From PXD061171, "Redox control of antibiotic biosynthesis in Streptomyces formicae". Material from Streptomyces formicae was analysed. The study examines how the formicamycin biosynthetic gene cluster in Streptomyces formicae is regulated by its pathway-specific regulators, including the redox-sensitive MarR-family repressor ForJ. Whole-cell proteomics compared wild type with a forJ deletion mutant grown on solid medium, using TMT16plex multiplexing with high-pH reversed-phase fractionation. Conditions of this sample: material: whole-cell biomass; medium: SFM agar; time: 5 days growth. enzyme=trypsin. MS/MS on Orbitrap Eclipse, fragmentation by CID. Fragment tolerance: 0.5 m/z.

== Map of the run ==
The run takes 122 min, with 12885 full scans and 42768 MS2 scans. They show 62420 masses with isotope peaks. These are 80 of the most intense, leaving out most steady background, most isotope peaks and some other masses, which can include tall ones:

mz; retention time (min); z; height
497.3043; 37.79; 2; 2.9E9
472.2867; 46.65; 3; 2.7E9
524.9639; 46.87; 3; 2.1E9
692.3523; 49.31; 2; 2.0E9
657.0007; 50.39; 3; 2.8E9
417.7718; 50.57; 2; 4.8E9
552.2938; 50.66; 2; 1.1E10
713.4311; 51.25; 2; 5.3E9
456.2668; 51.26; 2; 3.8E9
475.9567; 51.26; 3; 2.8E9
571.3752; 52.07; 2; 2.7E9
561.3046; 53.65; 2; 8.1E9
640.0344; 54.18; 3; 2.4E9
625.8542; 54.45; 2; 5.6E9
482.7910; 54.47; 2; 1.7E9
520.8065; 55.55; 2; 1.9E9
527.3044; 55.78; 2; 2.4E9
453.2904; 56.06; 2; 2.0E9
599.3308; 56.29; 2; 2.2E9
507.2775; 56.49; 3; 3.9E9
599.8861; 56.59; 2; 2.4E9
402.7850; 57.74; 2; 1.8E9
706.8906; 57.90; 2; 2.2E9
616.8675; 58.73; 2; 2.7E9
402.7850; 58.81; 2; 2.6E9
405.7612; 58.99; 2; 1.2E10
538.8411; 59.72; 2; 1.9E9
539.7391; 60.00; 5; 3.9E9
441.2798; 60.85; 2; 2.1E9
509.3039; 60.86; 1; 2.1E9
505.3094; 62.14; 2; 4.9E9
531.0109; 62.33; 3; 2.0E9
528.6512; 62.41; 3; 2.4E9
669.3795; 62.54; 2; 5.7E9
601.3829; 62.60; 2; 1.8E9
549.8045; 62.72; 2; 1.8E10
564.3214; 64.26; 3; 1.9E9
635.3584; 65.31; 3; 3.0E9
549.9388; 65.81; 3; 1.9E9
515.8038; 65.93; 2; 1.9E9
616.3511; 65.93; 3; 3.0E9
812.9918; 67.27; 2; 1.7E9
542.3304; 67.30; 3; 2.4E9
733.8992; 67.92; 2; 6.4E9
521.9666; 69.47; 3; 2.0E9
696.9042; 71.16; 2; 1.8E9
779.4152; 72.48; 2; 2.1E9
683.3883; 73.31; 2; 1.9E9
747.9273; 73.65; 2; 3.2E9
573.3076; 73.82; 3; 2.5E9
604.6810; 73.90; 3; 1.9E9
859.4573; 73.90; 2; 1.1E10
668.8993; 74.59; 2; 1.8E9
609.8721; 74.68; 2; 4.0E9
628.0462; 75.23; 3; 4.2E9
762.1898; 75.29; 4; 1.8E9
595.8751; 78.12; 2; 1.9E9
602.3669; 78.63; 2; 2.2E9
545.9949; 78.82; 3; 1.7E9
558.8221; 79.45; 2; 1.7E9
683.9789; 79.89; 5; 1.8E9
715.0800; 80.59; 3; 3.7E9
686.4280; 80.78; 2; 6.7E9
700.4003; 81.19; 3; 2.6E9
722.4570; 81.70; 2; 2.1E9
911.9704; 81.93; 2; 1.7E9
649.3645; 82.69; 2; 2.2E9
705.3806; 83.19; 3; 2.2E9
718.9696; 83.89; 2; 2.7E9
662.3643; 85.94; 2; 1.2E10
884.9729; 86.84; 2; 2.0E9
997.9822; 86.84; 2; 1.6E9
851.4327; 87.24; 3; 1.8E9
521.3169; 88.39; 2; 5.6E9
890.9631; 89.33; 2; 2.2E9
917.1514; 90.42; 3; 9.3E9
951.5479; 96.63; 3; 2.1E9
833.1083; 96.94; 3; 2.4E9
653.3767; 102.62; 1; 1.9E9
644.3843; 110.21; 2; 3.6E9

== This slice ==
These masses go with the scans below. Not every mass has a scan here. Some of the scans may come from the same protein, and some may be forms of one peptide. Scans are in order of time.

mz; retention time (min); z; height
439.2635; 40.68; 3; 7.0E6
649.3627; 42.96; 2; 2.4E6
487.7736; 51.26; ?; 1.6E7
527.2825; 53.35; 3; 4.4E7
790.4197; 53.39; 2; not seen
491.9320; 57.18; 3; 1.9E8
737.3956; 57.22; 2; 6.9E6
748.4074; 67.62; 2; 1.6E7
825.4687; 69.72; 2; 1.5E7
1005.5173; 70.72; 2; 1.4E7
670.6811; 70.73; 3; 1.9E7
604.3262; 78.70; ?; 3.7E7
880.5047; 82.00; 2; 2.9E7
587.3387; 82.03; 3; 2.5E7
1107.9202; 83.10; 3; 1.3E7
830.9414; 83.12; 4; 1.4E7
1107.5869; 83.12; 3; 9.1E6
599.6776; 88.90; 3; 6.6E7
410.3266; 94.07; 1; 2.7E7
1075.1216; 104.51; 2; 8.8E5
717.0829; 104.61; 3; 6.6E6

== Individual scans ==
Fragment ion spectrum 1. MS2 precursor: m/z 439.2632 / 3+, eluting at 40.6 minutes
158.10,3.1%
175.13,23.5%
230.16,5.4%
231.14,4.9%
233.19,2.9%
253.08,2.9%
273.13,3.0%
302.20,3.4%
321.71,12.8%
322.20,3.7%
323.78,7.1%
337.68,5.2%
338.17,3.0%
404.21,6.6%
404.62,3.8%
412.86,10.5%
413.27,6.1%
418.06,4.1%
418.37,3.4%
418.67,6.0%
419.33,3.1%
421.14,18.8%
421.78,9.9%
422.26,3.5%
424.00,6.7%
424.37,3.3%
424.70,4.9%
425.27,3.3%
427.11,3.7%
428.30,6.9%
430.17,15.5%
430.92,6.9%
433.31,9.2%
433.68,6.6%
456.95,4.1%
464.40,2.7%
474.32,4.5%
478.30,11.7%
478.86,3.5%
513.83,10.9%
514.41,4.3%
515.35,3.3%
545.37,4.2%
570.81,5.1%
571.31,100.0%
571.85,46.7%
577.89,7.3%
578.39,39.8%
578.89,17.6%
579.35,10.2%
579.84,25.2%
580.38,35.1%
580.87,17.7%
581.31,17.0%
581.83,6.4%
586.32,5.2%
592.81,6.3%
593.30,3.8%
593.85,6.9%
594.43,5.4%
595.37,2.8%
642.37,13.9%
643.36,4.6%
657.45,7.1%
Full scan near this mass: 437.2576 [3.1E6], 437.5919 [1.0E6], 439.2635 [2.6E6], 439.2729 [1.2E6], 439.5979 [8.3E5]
Fragment ions: 571.31 b9(2+), 175.13 y1, 642.37 y6, 321.71 y6(2+), 478.30 b7(2+), 513.83 b8(2+), 412.86 b6-18(2+), 421.78 b6(2+), 643.36 y6 iso1, 474.32 y4, 545.37 y5
Possible identities:
  [+304.2071]-RAAAPALADR - confident, 99%
Source protein: 2,5-dioxovalerate dehydrogenase (KY5_1790c, A0A291Q5J3)

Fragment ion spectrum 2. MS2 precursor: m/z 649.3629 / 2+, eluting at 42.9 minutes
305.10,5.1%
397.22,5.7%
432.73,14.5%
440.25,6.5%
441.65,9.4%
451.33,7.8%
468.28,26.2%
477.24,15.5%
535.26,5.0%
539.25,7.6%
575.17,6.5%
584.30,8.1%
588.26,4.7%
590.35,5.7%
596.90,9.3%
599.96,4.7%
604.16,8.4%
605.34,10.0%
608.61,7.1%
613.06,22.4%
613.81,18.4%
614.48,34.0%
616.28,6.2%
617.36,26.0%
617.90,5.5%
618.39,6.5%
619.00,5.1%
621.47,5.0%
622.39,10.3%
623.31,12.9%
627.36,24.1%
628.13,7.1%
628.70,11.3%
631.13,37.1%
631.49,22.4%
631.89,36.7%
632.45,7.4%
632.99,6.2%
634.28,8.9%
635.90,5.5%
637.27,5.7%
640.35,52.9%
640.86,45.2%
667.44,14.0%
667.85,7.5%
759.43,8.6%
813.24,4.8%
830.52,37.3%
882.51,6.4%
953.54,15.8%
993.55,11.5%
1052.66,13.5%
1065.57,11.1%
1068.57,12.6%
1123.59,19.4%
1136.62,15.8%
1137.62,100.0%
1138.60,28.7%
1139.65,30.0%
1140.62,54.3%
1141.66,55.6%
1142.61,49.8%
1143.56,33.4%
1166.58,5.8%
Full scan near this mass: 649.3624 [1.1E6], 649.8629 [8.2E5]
Fragment ions: 640.35 parent-18(2+), 830.52 y9, 468.28 b1, 627.36 y7-18, 1123.59 b9, 953.54 b7, 1052.66 b8, 759.43 y8, 539.25 b2, 440.25 a1, 882.51 b6, 588.26 y6
Possible identities:
  [+304.2071]-YANGTAAVAR - confident, 99%
Source protein: Phosphoglycerate kinase (pgk, A0A291Q5S5)

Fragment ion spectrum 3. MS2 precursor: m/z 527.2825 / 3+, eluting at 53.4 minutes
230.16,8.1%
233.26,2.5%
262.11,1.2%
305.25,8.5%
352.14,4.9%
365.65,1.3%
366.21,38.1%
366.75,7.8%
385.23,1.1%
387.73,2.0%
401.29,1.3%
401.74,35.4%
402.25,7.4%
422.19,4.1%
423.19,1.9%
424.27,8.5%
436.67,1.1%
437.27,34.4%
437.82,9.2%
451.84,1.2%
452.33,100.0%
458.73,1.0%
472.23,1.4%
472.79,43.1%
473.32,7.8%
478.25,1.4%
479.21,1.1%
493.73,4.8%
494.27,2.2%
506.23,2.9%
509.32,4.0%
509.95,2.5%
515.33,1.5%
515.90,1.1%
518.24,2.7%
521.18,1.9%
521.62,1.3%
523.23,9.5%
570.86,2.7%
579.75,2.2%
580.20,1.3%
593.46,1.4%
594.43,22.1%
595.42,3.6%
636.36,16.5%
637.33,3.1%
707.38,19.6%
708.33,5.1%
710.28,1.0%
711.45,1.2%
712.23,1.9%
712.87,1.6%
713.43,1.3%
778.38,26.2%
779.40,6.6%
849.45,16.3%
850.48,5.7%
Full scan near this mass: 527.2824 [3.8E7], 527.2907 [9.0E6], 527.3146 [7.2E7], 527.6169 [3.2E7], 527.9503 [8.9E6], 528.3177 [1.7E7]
Fragment ions: 452.33 b1, 472.79 b7(2+), 366.21 b4(2+), 401.74 b5(2+), 437.27 b6(2+), 778.38 y7, 594.43 b3, 707.38 y6, 636.36 y5, 849.45 y8, 523.23 y4, 424.27 a1, 779.40 y7 iso1, 850.48 y8 iso1, 708.33 y6 iso1, 493.73 y9(2+), 422.19 y3, 595.42 b3 iso1, 637.33 y5 iso1, 506.23 y4-17, 570.86 b9-18(2+)
Possible identities:
  [+304.2071]-FAAHAAAITC[+57.0215]SR - confident, 99%
Source protein: Fructokinase (KY5_1884, A0A291Q5M0)

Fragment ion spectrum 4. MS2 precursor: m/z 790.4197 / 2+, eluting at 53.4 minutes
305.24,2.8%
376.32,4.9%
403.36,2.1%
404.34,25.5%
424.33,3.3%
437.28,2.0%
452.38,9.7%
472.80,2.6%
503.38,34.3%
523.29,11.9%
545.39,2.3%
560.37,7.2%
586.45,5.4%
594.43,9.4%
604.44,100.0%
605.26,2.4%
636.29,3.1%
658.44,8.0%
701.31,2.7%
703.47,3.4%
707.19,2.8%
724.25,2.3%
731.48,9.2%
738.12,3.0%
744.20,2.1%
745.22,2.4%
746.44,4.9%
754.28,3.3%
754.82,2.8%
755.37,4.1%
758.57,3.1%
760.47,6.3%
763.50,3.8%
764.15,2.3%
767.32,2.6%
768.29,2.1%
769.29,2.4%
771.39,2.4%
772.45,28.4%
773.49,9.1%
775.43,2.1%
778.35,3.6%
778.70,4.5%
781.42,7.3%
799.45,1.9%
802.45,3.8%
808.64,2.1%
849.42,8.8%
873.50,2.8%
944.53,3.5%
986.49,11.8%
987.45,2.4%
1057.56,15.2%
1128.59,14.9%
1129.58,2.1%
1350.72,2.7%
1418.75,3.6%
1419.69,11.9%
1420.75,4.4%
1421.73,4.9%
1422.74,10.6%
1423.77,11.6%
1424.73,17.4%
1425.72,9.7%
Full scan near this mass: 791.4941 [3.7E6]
Same neutral mass as scan 3, in a different charge state and at about the same time. Recurring here: that scan's b1, b3, y5, y7 and y8.
Fragment ions: 1057.56 y10, 1128.59 y11, 523.29 y4 or b2, 986.49 y9, 452.38 b1, 594.43 b3, 731.48 b4, 849.42 y8, 781.42 parent-18(2+), 760.47 y7-18, 802.45 b5, 778.35 y7, 944.53 b7, 703.47 a4, 424.33 a1, 636.29 y5, 873.50 b6, 987.45 y9 iso1, 1129.58 y11 iso1
Possible identities:
  [+304.2071]-FAAHAAAITC[+57.0215]SR - confident, 99%
Source protein: Fructokinase (KY5_1884, A0A291Q5M0)

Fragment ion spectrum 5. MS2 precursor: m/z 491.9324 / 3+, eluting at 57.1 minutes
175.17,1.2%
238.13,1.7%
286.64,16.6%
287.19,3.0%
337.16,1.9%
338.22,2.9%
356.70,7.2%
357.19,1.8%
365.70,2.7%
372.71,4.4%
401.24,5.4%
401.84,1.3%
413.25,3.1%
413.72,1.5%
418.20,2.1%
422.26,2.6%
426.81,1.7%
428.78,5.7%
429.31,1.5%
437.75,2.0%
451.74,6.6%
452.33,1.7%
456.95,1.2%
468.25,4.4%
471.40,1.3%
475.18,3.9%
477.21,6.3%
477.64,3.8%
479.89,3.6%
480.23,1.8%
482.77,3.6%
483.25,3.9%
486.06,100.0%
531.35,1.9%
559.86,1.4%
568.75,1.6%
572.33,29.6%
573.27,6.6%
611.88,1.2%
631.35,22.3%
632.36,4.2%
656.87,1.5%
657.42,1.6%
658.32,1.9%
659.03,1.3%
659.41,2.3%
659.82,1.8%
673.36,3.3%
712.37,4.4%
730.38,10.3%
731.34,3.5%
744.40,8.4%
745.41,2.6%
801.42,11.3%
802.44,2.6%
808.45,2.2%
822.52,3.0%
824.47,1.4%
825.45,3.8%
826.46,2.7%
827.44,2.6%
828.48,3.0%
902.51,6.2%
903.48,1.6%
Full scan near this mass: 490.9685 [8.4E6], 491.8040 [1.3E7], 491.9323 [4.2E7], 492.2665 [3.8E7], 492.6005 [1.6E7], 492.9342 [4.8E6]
Fragment ions: 486.06 parent-18(3+), 572.33 y4, 631.35 b2, 286.64 y4(2+), 801.42 b4, 730.38 y6, 744.40 b3, 573.27 y4 iso1, 451.74 b5(2+), 902.51 b5, 401.24 b4(2+), 468.25 b1, 712.37 y6-18, 632.36 b2 iso1, 475.18 y3, 825.45 y7-18, 731.34 y6 iso1, 673.36 y5, 338.22 y2, 365.70 y6(2+), 802.44 b4 iso1, 745.41 b3 iso1, 422.26 y7(2+), 903.48 b5 iso1
Possible identities:
  [+304.2071]-YYLGTPHYR - confident, 99%
Source protein: Cysteine--tRNA ligase (cysS, A0A291QB06)

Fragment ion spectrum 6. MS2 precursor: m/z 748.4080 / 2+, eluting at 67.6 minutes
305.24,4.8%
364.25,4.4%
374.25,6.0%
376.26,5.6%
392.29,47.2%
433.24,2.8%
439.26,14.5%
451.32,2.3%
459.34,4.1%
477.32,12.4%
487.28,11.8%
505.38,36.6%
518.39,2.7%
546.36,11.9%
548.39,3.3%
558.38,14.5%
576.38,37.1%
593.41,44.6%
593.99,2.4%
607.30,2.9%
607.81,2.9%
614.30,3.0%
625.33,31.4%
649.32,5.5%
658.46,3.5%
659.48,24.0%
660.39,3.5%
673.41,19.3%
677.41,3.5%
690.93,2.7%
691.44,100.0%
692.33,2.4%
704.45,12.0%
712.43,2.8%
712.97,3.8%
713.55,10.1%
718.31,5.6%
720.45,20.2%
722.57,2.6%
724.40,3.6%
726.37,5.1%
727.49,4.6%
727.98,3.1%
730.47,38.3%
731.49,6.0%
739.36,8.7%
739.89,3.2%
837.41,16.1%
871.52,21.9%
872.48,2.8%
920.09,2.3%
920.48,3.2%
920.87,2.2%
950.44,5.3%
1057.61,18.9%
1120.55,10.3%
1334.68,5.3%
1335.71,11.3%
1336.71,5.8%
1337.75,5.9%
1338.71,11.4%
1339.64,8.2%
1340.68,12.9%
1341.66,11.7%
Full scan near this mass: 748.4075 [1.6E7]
Fragment ions: 625.33 y5, 659.48 b4, 871.52 b6, 1057.61 b8, 837.41 y7, 439.26 y3, 546.36 b3, 1120.55 y10, 739.36 parent-18(2+), 376.26 b1, 950.44 y8, 660.39 b4 iso1, 607.30 y5-18, 872.48 b6 iso1, 433.24 b2, 518.39 a3
Possible identities:
  [+304.2071]-AGLIPDADTYR - confident, 99%
Source protein: Fructokinase (KY5_1884, A0A291Q5M0)

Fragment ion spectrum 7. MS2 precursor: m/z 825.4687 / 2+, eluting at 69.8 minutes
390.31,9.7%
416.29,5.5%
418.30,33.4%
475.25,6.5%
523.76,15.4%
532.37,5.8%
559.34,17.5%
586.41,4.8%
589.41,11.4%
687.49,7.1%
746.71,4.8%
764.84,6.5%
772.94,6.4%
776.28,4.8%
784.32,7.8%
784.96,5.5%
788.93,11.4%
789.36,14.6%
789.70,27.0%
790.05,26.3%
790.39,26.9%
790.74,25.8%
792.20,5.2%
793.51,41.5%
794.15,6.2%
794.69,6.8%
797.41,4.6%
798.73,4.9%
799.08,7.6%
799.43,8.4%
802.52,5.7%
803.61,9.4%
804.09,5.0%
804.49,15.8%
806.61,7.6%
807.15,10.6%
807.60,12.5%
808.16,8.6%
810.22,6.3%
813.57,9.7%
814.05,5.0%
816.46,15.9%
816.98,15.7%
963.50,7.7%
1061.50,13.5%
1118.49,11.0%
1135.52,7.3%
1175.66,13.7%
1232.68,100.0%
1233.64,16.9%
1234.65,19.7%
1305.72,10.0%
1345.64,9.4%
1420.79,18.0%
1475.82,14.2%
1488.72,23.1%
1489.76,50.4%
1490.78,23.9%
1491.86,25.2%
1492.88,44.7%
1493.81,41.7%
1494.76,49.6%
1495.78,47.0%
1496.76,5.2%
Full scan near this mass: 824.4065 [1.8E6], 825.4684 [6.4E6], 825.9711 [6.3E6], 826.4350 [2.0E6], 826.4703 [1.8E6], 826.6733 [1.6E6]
Fragment ions: 1232.68 y13, 418.30 b1, 1234.65 b10, 1233.64 y13 iso1, 816.46 parent-18(2+), 1475.82 b13, 1175.66 y12, 1061.50 y10, 589.41 b4, 1118.49 y11, 1305.72 b11, 390.31 a1, 784.32 y8-17, 963.50 b7, 1135.52 b9, 687.49 y7, 475.25 b2, 532.37 b3, 416.29 y4, 586.41 y6
Possible identities:
  [+304.2071]-LGGGPYNTAVALGR - confident, 99%
Source protein: Fructokinase (KY5_1884, A0A291Q5M0)

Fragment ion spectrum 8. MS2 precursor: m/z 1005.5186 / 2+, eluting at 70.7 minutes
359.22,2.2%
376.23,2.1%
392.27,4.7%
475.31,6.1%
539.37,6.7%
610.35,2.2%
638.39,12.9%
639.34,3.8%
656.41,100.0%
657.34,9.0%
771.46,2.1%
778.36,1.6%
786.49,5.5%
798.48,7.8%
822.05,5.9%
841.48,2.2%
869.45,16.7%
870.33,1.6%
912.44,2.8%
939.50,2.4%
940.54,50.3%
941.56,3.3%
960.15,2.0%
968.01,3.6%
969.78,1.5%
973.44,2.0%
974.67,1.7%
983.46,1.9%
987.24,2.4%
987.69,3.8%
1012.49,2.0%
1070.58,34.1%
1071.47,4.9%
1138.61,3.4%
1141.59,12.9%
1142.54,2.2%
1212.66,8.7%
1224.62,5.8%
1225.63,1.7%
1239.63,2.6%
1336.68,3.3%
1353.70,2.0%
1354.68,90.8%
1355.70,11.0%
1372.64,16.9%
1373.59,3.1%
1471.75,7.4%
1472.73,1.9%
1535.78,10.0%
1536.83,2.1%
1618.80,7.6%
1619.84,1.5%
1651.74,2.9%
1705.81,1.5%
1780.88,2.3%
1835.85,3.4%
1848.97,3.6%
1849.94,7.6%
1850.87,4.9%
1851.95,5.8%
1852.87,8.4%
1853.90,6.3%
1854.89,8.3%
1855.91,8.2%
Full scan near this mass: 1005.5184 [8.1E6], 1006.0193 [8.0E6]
Fragment ions: 656.41 y6, 1354.68 b10, 940.54 b6, 1070.58 y10, 1372.64 y13, 869.45 b5, 638.39 b3, 1141.59 y11, 657.34 y6 iso1, 1212.66 y12, 798.48 b4, 1618.80 y15, 1471.75 y14, 539.37 b2, 1071.47 y10 iso1, 392.27 b1, 1138.61 b8, 1835.85 b15, 1336.68 b10-18, 941.56 b6 iso1, 1373.59 y13 iso1, 1651.74 b13, 912.44 a6, 1239.63 b9, 841.48 a5, 610.35 a3, 1142.54 y11 iso1, 359.22 y3, 771.46 y7, 973.44 y9, 1472.73 y14 iso1, 870.33 b5 iso1, 1619.84 y15 iso1
Possible identities:
  [+304.2071]-SFVC[+57.0215]AAPTTDPAELAR - confident, 99%
Source protein: Thymidylate kinase (KY5_5111, A0A291QEJ7)

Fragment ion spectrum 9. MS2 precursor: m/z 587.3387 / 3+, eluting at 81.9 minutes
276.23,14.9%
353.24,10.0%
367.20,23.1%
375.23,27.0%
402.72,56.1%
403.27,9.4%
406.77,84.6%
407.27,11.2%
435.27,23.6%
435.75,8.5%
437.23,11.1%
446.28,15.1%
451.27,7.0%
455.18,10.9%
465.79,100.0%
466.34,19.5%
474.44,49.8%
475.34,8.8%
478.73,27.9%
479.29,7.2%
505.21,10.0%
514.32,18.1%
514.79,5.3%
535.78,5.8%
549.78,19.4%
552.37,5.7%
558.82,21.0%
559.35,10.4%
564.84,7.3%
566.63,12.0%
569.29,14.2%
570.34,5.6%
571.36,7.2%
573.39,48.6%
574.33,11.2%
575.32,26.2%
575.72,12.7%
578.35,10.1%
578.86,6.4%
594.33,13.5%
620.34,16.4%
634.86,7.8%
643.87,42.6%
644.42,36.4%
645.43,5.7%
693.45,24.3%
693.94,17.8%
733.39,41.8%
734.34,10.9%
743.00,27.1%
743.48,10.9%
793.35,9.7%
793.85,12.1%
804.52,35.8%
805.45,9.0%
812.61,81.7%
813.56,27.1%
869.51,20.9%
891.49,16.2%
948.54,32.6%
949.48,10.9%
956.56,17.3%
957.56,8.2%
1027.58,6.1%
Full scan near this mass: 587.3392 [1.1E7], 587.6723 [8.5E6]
Fragment ions: 406.77 y8(2+), 812.61 y8, 402.72 b4(2+), 474.44 y4, 573.39 y5, 643.87 b10(2+), 733.39 b3, 644.42 y6, 804.52 b4, 948.54 b6, 478.73 y10(2+), 743.00 b12(2+), 813.56 y8 iso1, 375.23 y3, 693.45 b11(2+), 435.27 y9(2+), 558.82 b8(2+), 869.51 y9, 549.78 b8-18(2+), 514.32 y11(2+) or b7-18(2+), 956.56 y10, 620.34 b2, 891.49 b5, 276.23 y2, 594.33 b9(2+), 574.33 y5 iso1, 949.48 b6 iso1, 734.34 b3 iso1, 805.45 b4 iso1, 475.34 y4 iso1, 957.56 y10 iso1, 634.86 b10-18(2+), 645.43 y6 iso1
Possible identities:
  [+304.2071]-EWLASGPAAVVVTR - confident, 99%
Source protein: Fructokinase (KY5_1884, A0A291Q5M0)

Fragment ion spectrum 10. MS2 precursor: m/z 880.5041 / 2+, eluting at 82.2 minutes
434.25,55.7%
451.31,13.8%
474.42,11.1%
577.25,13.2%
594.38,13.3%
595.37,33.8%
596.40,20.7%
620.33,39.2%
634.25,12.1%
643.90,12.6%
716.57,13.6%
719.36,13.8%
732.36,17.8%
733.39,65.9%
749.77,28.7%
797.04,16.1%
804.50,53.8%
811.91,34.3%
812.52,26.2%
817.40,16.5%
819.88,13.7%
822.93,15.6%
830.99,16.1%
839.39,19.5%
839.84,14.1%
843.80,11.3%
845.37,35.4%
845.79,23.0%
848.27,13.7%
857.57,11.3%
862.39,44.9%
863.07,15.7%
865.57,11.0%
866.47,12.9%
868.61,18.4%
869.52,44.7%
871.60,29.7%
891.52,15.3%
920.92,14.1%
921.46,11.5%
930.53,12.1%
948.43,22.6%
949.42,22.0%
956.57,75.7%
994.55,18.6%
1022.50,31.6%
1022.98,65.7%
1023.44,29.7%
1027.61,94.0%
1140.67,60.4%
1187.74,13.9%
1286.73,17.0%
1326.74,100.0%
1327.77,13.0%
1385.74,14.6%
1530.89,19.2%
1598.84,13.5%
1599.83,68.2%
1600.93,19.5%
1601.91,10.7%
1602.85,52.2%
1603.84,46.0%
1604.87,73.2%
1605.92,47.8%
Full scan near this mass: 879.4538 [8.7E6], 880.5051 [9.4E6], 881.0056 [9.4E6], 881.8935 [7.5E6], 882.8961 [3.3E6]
Same neutral mass as scan 9, in a different charge state and at about the same time. Recurring here: that scan's b3, b4, b5, b6, y4, y8, y9 and y10.
Fragment ions: 1326.74 y13, 1027.61 y11, 956.57 y10, 733.39 b3, 1140.67 y12, 434.25 b1, 804.50 b4, 869.52 y9, 620.33 b2, 871.60 parent-18(2+), 812.52 y8, 948.43 b6, 1286.73 b10, 891.52 b5, 1385.74 b11, 1187.74 b9, 1327.77 y13 iso1, 930.53 b6-18, 474.42 y4
Possible identities:
  [+304.2071]-EWLASGPAAVVVTR - confident, 99%
Source protein: Fructokinase (KY5_1884, A0A291Q5M0)

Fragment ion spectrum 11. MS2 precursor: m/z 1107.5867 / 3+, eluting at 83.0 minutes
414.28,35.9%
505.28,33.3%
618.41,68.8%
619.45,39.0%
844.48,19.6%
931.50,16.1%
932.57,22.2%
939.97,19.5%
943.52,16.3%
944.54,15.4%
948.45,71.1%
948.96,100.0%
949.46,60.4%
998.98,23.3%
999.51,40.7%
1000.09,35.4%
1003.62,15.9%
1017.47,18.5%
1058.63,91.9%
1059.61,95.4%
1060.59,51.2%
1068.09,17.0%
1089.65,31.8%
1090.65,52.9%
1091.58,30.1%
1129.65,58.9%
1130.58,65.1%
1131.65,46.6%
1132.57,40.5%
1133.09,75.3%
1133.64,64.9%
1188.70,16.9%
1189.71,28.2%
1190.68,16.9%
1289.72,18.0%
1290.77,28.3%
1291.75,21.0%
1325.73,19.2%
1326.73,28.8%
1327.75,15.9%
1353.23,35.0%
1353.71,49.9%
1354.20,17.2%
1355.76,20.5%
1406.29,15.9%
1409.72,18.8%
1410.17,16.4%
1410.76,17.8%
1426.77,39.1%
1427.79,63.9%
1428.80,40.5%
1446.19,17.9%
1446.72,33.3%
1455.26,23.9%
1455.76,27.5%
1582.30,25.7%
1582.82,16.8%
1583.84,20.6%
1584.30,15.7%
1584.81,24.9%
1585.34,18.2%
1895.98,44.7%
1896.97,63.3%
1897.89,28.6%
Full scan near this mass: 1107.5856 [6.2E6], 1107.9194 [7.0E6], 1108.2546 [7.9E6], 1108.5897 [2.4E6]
Fragment ions: 1058.63 b7, 948.45 y20(2+) or b17(2+), 618.41 b3, 1129.65 b8, 1426.77 y14 or b11, 414.28 y4, 505.28 b2, 1089.65 y11, 1189.71 y25(2+), 998.98 y21(2+), 844.48 b5, 1325.73 b10, 1409.72 y14-17 or b11-17, 1289.72 y13, 1188.70 y12, 943.52 b6, 931.50 y9
Possible identities:
  [+304.2071]-AELPEVDAPVTPGAGGEHTVSAGFLTVPAAR - probable, 90%
Source protein: 2,5-dioxovalerate dehydrogenase (KY5_1790c, A0A291Q5J3)

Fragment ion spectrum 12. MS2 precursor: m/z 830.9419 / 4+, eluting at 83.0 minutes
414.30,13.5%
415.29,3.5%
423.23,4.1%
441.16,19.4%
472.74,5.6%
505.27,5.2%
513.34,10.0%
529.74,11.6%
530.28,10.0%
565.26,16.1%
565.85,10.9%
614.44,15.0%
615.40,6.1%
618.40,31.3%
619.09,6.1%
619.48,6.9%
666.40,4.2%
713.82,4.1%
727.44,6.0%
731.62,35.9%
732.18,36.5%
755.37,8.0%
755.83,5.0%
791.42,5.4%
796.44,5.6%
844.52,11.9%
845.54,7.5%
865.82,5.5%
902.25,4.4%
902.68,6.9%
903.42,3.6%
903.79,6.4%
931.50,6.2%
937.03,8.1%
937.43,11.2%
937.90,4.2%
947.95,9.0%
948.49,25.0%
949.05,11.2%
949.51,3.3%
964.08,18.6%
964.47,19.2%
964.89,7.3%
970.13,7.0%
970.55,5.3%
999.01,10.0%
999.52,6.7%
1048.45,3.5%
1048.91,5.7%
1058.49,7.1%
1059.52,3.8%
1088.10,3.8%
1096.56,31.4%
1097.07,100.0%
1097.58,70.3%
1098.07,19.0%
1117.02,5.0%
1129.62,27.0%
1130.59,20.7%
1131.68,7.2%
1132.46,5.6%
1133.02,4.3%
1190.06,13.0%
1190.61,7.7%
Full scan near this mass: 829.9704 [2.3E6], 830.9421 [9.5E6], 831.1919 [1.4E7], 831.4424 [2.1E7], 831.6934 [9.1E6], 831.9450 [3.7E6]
The same neutral mass as scan 11, at another charge and at about the same time. Shared peaks include scan 11's b2, b3, b5, b8, y4, y9, y21(2+) and y25(2+).
Fragment ions: 1097.07 y23(2+), 731.62 y23(3+), 618.40 b3, 1129.62 b8, 1130.59 b8 iso1, 614.44 y6, 414.30 y4, 1190.06 y25(2+), 844.52 b5, 999.01 y21(2+), 513.34 y5, 947.95 y20(2+) or b17(2+), 845.54 b5 iso1, 931.50 y9, 615.40 y6 iso1, 727.44 y7, 505.27 b2, 415.29 y4 iso1
Possible identities:
  [+304.2071]-AELPEVDAPVTPGAGGEHTVSAGFLTVPAAR - confident, 99%
Source protein: 2,5-dioxovalerate dehydrogenase (KY5_1790c, A0A291Q5J3)

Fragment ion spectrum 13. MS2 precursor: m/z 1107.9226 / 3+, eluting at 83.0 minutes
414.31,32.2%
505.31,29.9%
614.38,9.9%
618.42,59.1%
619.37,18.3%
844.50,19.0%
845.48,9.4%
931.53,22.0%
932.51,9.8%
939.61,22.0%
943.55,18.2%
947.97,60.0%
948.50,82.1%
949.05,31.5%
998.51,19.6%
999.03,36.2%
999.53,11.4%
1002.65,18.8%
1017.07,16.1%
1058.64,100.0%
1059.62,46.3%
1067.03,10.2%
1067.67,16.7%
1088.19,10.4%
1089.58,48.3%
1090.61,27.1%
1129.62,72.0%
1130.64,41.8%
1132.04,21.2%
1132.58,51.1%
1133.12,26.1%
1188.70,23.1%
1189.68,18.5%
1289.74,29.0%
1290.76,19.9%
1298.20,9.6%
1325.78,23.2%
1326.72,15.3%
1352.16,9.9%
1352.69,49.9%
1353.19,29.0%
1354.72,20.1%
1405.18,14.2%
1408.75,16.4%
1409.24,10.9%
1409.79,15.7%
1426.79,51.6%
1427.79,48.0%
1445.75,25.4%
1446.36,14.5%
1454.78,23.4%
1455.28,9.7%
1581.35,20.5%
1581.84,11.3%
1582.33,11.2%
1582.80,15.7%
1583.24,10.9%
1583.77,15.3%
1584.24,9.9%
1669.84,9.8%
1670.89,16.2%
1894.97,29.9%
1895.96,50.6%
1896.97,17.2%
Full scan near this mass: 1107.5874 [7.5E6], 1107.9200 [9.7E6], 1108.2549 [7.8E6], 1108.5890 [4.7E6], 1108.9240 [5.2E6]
Fragment ions: 1058.64 b7, 1129.62 b8, 947.97 y20(2+) or b17(2+), 618.42 b3, 1426.79 y14 or b11, 1132.58 y24(2+), 1352.69 y28(2+), 1089.58 y11, 1059.62 b7 iso1, 1130.64 b8 iso1, 414.31 y4, 505.31 b2, 1894.97 y20 or b17, 1289.74 y13, 1090.61 y11 iso1, 1325.78 b10, 1188.70 y12, 931.53 y9, 1290.76 y13 iso1, 998.51 y21(2+), 844.50 b5, 1002.65 y10, 619.37 b3 iso1, 943.55 b6, 1326.72 b10 iso1, 1405.18 b26(2+), 1067.03 b19(2+), 614.38 y6, 932.51 y9 iso1, 1669.84 y17, 845.48 b5 iso1
Possible identities:
  [+304.2071]-AELPEVDAPVTPGAGGEHTVSAGFLTVPAAR isolated at M+1 - confident, 99%
Source protein: 2,5-dioxovalerate dehydrogenase (KY5_1790c, A0A291Q5J3)

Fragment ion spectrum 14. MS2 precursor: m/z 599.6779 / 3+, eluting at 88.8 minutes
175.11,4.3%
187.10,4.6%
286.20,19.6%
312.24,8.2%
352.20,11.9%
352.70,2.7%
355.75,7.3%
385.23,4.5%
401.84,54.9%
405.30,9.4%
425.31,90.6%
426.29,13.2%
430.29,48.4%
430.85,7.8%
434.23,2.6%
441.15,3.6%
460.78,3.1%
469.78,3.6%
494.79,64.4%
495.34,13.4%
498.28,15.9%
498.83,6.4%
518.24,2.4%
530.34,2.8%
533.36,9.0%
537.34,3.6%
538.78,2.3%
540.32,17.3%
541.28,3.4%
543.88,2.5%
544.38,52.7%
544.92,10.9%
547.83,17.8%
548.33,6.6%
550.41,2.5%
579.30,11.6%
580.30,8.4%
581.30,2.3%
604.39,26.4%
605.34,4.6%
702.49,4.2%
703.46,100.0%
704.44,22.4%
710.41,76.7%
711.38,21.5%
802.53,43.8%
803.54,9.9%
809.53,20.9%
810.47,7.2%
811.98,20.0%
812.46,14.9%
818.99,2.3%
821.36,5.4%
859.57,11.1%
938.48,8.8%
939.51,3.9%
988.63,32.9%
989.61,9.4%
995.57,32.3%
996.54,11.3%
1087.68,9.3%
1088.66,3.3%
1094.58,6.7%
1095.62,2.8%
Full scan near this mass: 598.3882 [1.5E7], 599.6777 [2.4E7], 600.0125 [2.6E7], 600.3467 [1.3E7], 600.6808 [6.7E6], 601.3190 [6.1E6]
Fragment ions: 703.46 b4, 425.31 y3, 710.41 y6, 494.79 b7(2+), 401.84 b5(2+), 544.38 b8(2+), 430.29 b6(2+), 802.53 b5, 988.63 b7, 995.57 y9, 604.39 b3, 704.44 b4 iso1, 711.38 y6 iso1, 809.53 y7, 811.98 b13(2+), 547.83 y10(2+), 540.32 y4, 498.28 y9(2+), 426.29 y3 iso1, 579.30 y5-18, 996.54 y9 iso1, 859.57 b6, 803.54 b5 iso1, 405.30 y7(2+), 989.61 b7 iso1, 1087.68 b8, 533.36 b2, 938.48 y8, 312.24 y2, 355.75 y6(2+), 810.47 y7 iso1, 1094.58 y10, 605.34 b3 iso1, 175.11 y1, 939.51 y8 iso1, 469.78 y8(2+), 541.28 y4 iso1, 1088.66 b8 iso1, 460.78 y8-18(2+), 1095.62 y10 iso1, 434.23 b1, 538.78 y10-18(2+)
Possible identities:
  [+304.2071]-EVAVVGEVLGDLHR - confident, 99%
Source protein: Thymidylate kinase (KY5_5111, A0A291QEJ7)

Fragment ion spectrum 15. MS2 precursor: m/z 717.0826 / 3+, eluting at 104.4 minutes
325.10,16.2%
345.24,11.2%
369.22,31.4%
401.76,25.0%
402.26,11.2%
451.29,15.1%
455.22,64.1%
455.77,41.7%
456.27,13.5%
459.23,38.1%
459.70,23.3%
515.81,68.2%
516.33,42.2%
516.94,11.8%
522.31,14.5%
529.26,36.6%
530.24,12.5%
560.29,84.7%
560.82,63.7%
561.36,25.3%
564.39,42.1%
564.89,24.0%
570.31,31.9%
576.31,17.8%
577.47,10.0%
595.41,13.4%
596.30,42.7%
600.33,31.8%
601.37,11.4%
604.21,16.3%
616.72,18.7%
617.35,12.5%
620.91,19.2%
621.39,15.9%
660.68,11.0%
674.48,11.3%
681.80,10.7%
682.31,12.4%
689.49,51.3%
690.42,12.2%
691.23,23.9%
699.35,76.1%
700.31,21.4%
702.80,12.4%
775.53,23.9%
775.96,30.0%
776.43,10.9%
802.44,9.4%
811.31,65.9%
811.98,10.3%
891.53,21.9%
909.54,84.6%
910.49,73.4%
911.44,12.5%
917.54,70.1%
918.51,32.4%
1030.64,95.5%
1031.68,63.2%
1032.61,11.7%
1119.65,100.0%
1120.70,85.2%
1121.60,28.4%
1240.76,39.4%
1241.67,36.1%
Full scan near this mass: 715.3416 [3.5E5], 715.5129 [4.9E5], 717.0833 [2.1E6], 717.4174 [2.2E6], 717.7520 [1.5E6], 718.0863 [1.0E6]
Fragment ions: 1119.65 y10, 1030.64 b7, 1120.70 y10 iso1, 560.29 y10(2+), 909.54 y8, 699.35 y6, 917.54 b6, 811.31 b13(2+), 455.22 y8(2+), 1031.68 b7 iso1, 689.49 b4, 564.39 b8(2+), 1240.76 b9, 529.26 y4, 1241.67 b9 iso1, 918.51 b6 iso1, 600.33 y5, 369.22 y3, 775.96 b12(2+), 700.31 y6 iso1, 620.91 b9(2+), 576.31 b3, 530.24 y4 iso1, 617.35 y11(2+), 682.31 y6-17, 690.42 b4 iso1, 601.37 y5 iso1, 674.48 y12(2+), 802.44 b5
Possible identities:
  [+304.2071]-EAALLDLPLPLVAC[+57.0215]PPR - confident, 99%
Source protein: DNA polymerase III epsilon subunit (KY5_2824, A0A291Q889)

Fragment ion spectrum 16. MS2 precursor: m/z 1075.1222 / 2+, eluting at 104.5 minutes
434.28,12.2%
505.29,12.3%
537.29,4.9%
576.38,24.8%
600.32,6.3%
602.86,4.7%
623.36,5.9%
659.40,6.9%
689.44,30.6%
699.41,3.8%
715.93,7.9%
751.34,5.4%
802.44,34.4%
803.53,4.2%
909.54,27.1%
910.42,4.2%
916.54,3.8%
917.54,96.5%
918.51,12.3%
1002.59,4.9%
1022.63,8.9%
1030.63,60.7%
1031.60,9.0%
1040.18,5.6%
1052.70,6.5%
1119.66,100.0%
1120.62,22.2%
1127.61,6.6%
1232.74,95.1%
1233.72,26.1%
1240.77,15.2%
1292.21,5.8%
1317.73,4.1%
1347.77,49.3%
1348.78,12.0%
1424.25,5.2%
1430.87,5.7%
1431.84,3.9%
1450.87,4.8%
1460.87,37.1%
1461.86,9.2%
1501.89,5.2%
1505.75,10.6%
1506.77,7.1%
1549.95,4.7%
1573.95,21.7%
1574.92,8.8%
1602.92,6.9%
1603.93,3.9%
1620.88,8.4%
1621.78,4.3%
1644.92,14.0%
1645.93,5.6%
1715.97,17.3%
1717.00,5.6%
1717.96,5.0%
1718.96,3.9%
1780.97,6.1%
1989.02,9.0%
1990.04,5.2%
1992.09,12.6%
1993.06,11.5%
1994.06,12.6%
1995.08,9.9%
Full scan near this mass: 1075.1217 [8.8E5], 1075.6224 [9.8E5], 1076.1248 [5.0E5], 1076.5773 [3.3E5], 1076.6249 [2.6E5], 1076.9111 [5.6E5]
The same neutral mass as scan 15, in a different charge state and at about the same time. The peaks in common include that scan's b5, b6, b7, b9, y5, y6, y8 and y10.
Fragment ions: 1119.66 y10, 917.54 b6, 1232.74 y11, 1030.63 b7, 1347.77 y12, 1460.87 y13, 802.44 b5, 689.44 b4, 909.54 y8, 1233.72 y11 iso1, 576.38 b3, 1120.62 y10 iso1, 1573.95 y14, 1715.97 y16, 1240.77 b9, 1644.92 y15, 918.51 b6 iso1, 505.29 b2, 434.28 b1, 1348.78 y12 iso1, 1461.86 y13 iso1, 1031.60 b7 iso1, 1022.63 y9, 1574.92 y14 iso1, 1620.88 b13, 1602.92 b13-18, 1127.61 b8, 600.32 y5, 1780.97 b14, 1645.93 y15 iso1, 1717.00 y16 iso1, 1002.59 a7, 1450.87 b11, 1549.95 b12, 1621.78 b13 iso1, 803.53 b5 iso1, 910.42 y8 iso1, 1603.93 b13-18 iso1, 699.41 y6
Possible identities:
  [+304.2071]-EAALLDLPLPLVAC[+57.0215]PPR - confident, 99%
Source protein: DNA polymerase III epsilon subunit (KY5_2824, A0A291Q889)

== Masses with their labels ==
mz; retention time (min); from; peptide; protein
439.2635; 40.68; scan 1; [+304.2071]-RAAAPALADR; 2,5-dioxovalerate dehydrogenase (A0A291Q5J3)
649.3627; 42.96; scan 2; [+304.2071]-YANGTAAVAR; pgk
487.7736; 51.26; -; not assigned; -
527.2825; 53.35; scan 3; [+304.2071]-FAAHAAAITC[+57.0215]SR; Fructokinase (A0A291Q5M0)
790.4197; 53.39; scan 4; [+304.2071]-FAAHAAAITC[+57.0215]SR; Fructokinase (A0A291Q5M0)
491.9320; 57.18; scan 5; [+304.2071]-YYLGTPHYR; cysS
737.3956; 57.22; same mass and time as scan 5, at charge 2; [+304.2071]-YYLGTPHYR; cysS
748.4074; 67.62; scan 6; [+304.2071]-AGLIPDADTYR; Fructokinase (A0A291Q5M0)
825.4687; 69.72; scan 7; [+304.2071]-LGGGPYNTAVALGR; Fructokinase (A0A291Q5M0)
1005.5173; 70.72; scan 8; [+304.2071]-SFVC[+57.0215]AAPTTDPAELAR; Thymidylate kinase (A0A291QEJ7)
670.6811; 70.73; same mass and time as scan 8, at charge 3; [+304.2071]-SFVC[+57.0215]AAPTTDPAELAR; Thymidylate kinase (A0A291QEJ7)
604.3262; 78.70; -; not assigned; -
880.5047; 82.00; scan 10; [+304.2071]-EWLASGPAAVVVTR; Fructokinase (A0A291Q5M0)
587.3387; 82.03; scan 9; [+304.2071]-EWLASGPAAVVVTR; Fructokinase (A0A291Q5M0)
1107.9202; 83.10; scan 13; [+304.2071]-AELPEVDAPVTPGAGGEHTVSAGFLTVPAAR isolated at M+1; 2,5-dioxovalerate dehydrogenase (A0A291Q5J3)
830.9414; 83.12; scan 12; [+304.2071]-AELPEVDAPVTPGAGGEHTVSAGFLTVPAAR; 2,5-dioxovalerate dehydrogenase (A0A291Q5J3)
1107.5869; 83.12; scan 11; [+304.2071]-AELPEVDAPVTPGAGGEHTVSAGFLTVPAAR; 2,5-dioxovalerate dehydrogenase (A0A291Q5J3)
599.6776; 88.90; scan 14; [+304.2071]-EVAVVGEVLGDLHR; Thymidylate kinase (A0A291QEJ7)
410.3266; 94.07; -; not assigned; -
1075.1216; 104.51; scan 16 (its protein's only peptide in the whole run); [+304.2071]-EAALLDLPLPLVAC[+57.0215]PPR; DNA polymerase III epsilon subunit (A0A291Q889) (rests on one peptide)
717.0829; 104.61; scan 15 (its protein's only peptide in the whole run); [+304.2071]-EAALLDLPLPLVAC[+57.0215]PPR; DNA polymerase III epsilon subunit (A0A291Q889) (rests on one peptide)

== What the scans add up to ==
- Scans 1, 11, 12 and 13: 2 peptides of 2,5-dioxovalerate dehydrogenase (KY5_1790c, A0A291Q5J3). These scans cover residues 16-25 and 311-341 of its 489 residues.
- Scans 3, 4, 6, 7, 9 and 10: 4 peptides of Fructokinase (KY5_1884, A0A291Q5M0). These scans cover residues 40-53, 172-182, 211-224 and 291-302 of its 315 residues.
- Scans 8 and 14: 2 peptides of Thymidylate kinase (KY5_5111, A0A291QEJ7). These scans cover residues 605-618 and 660-675 of its 678 residues.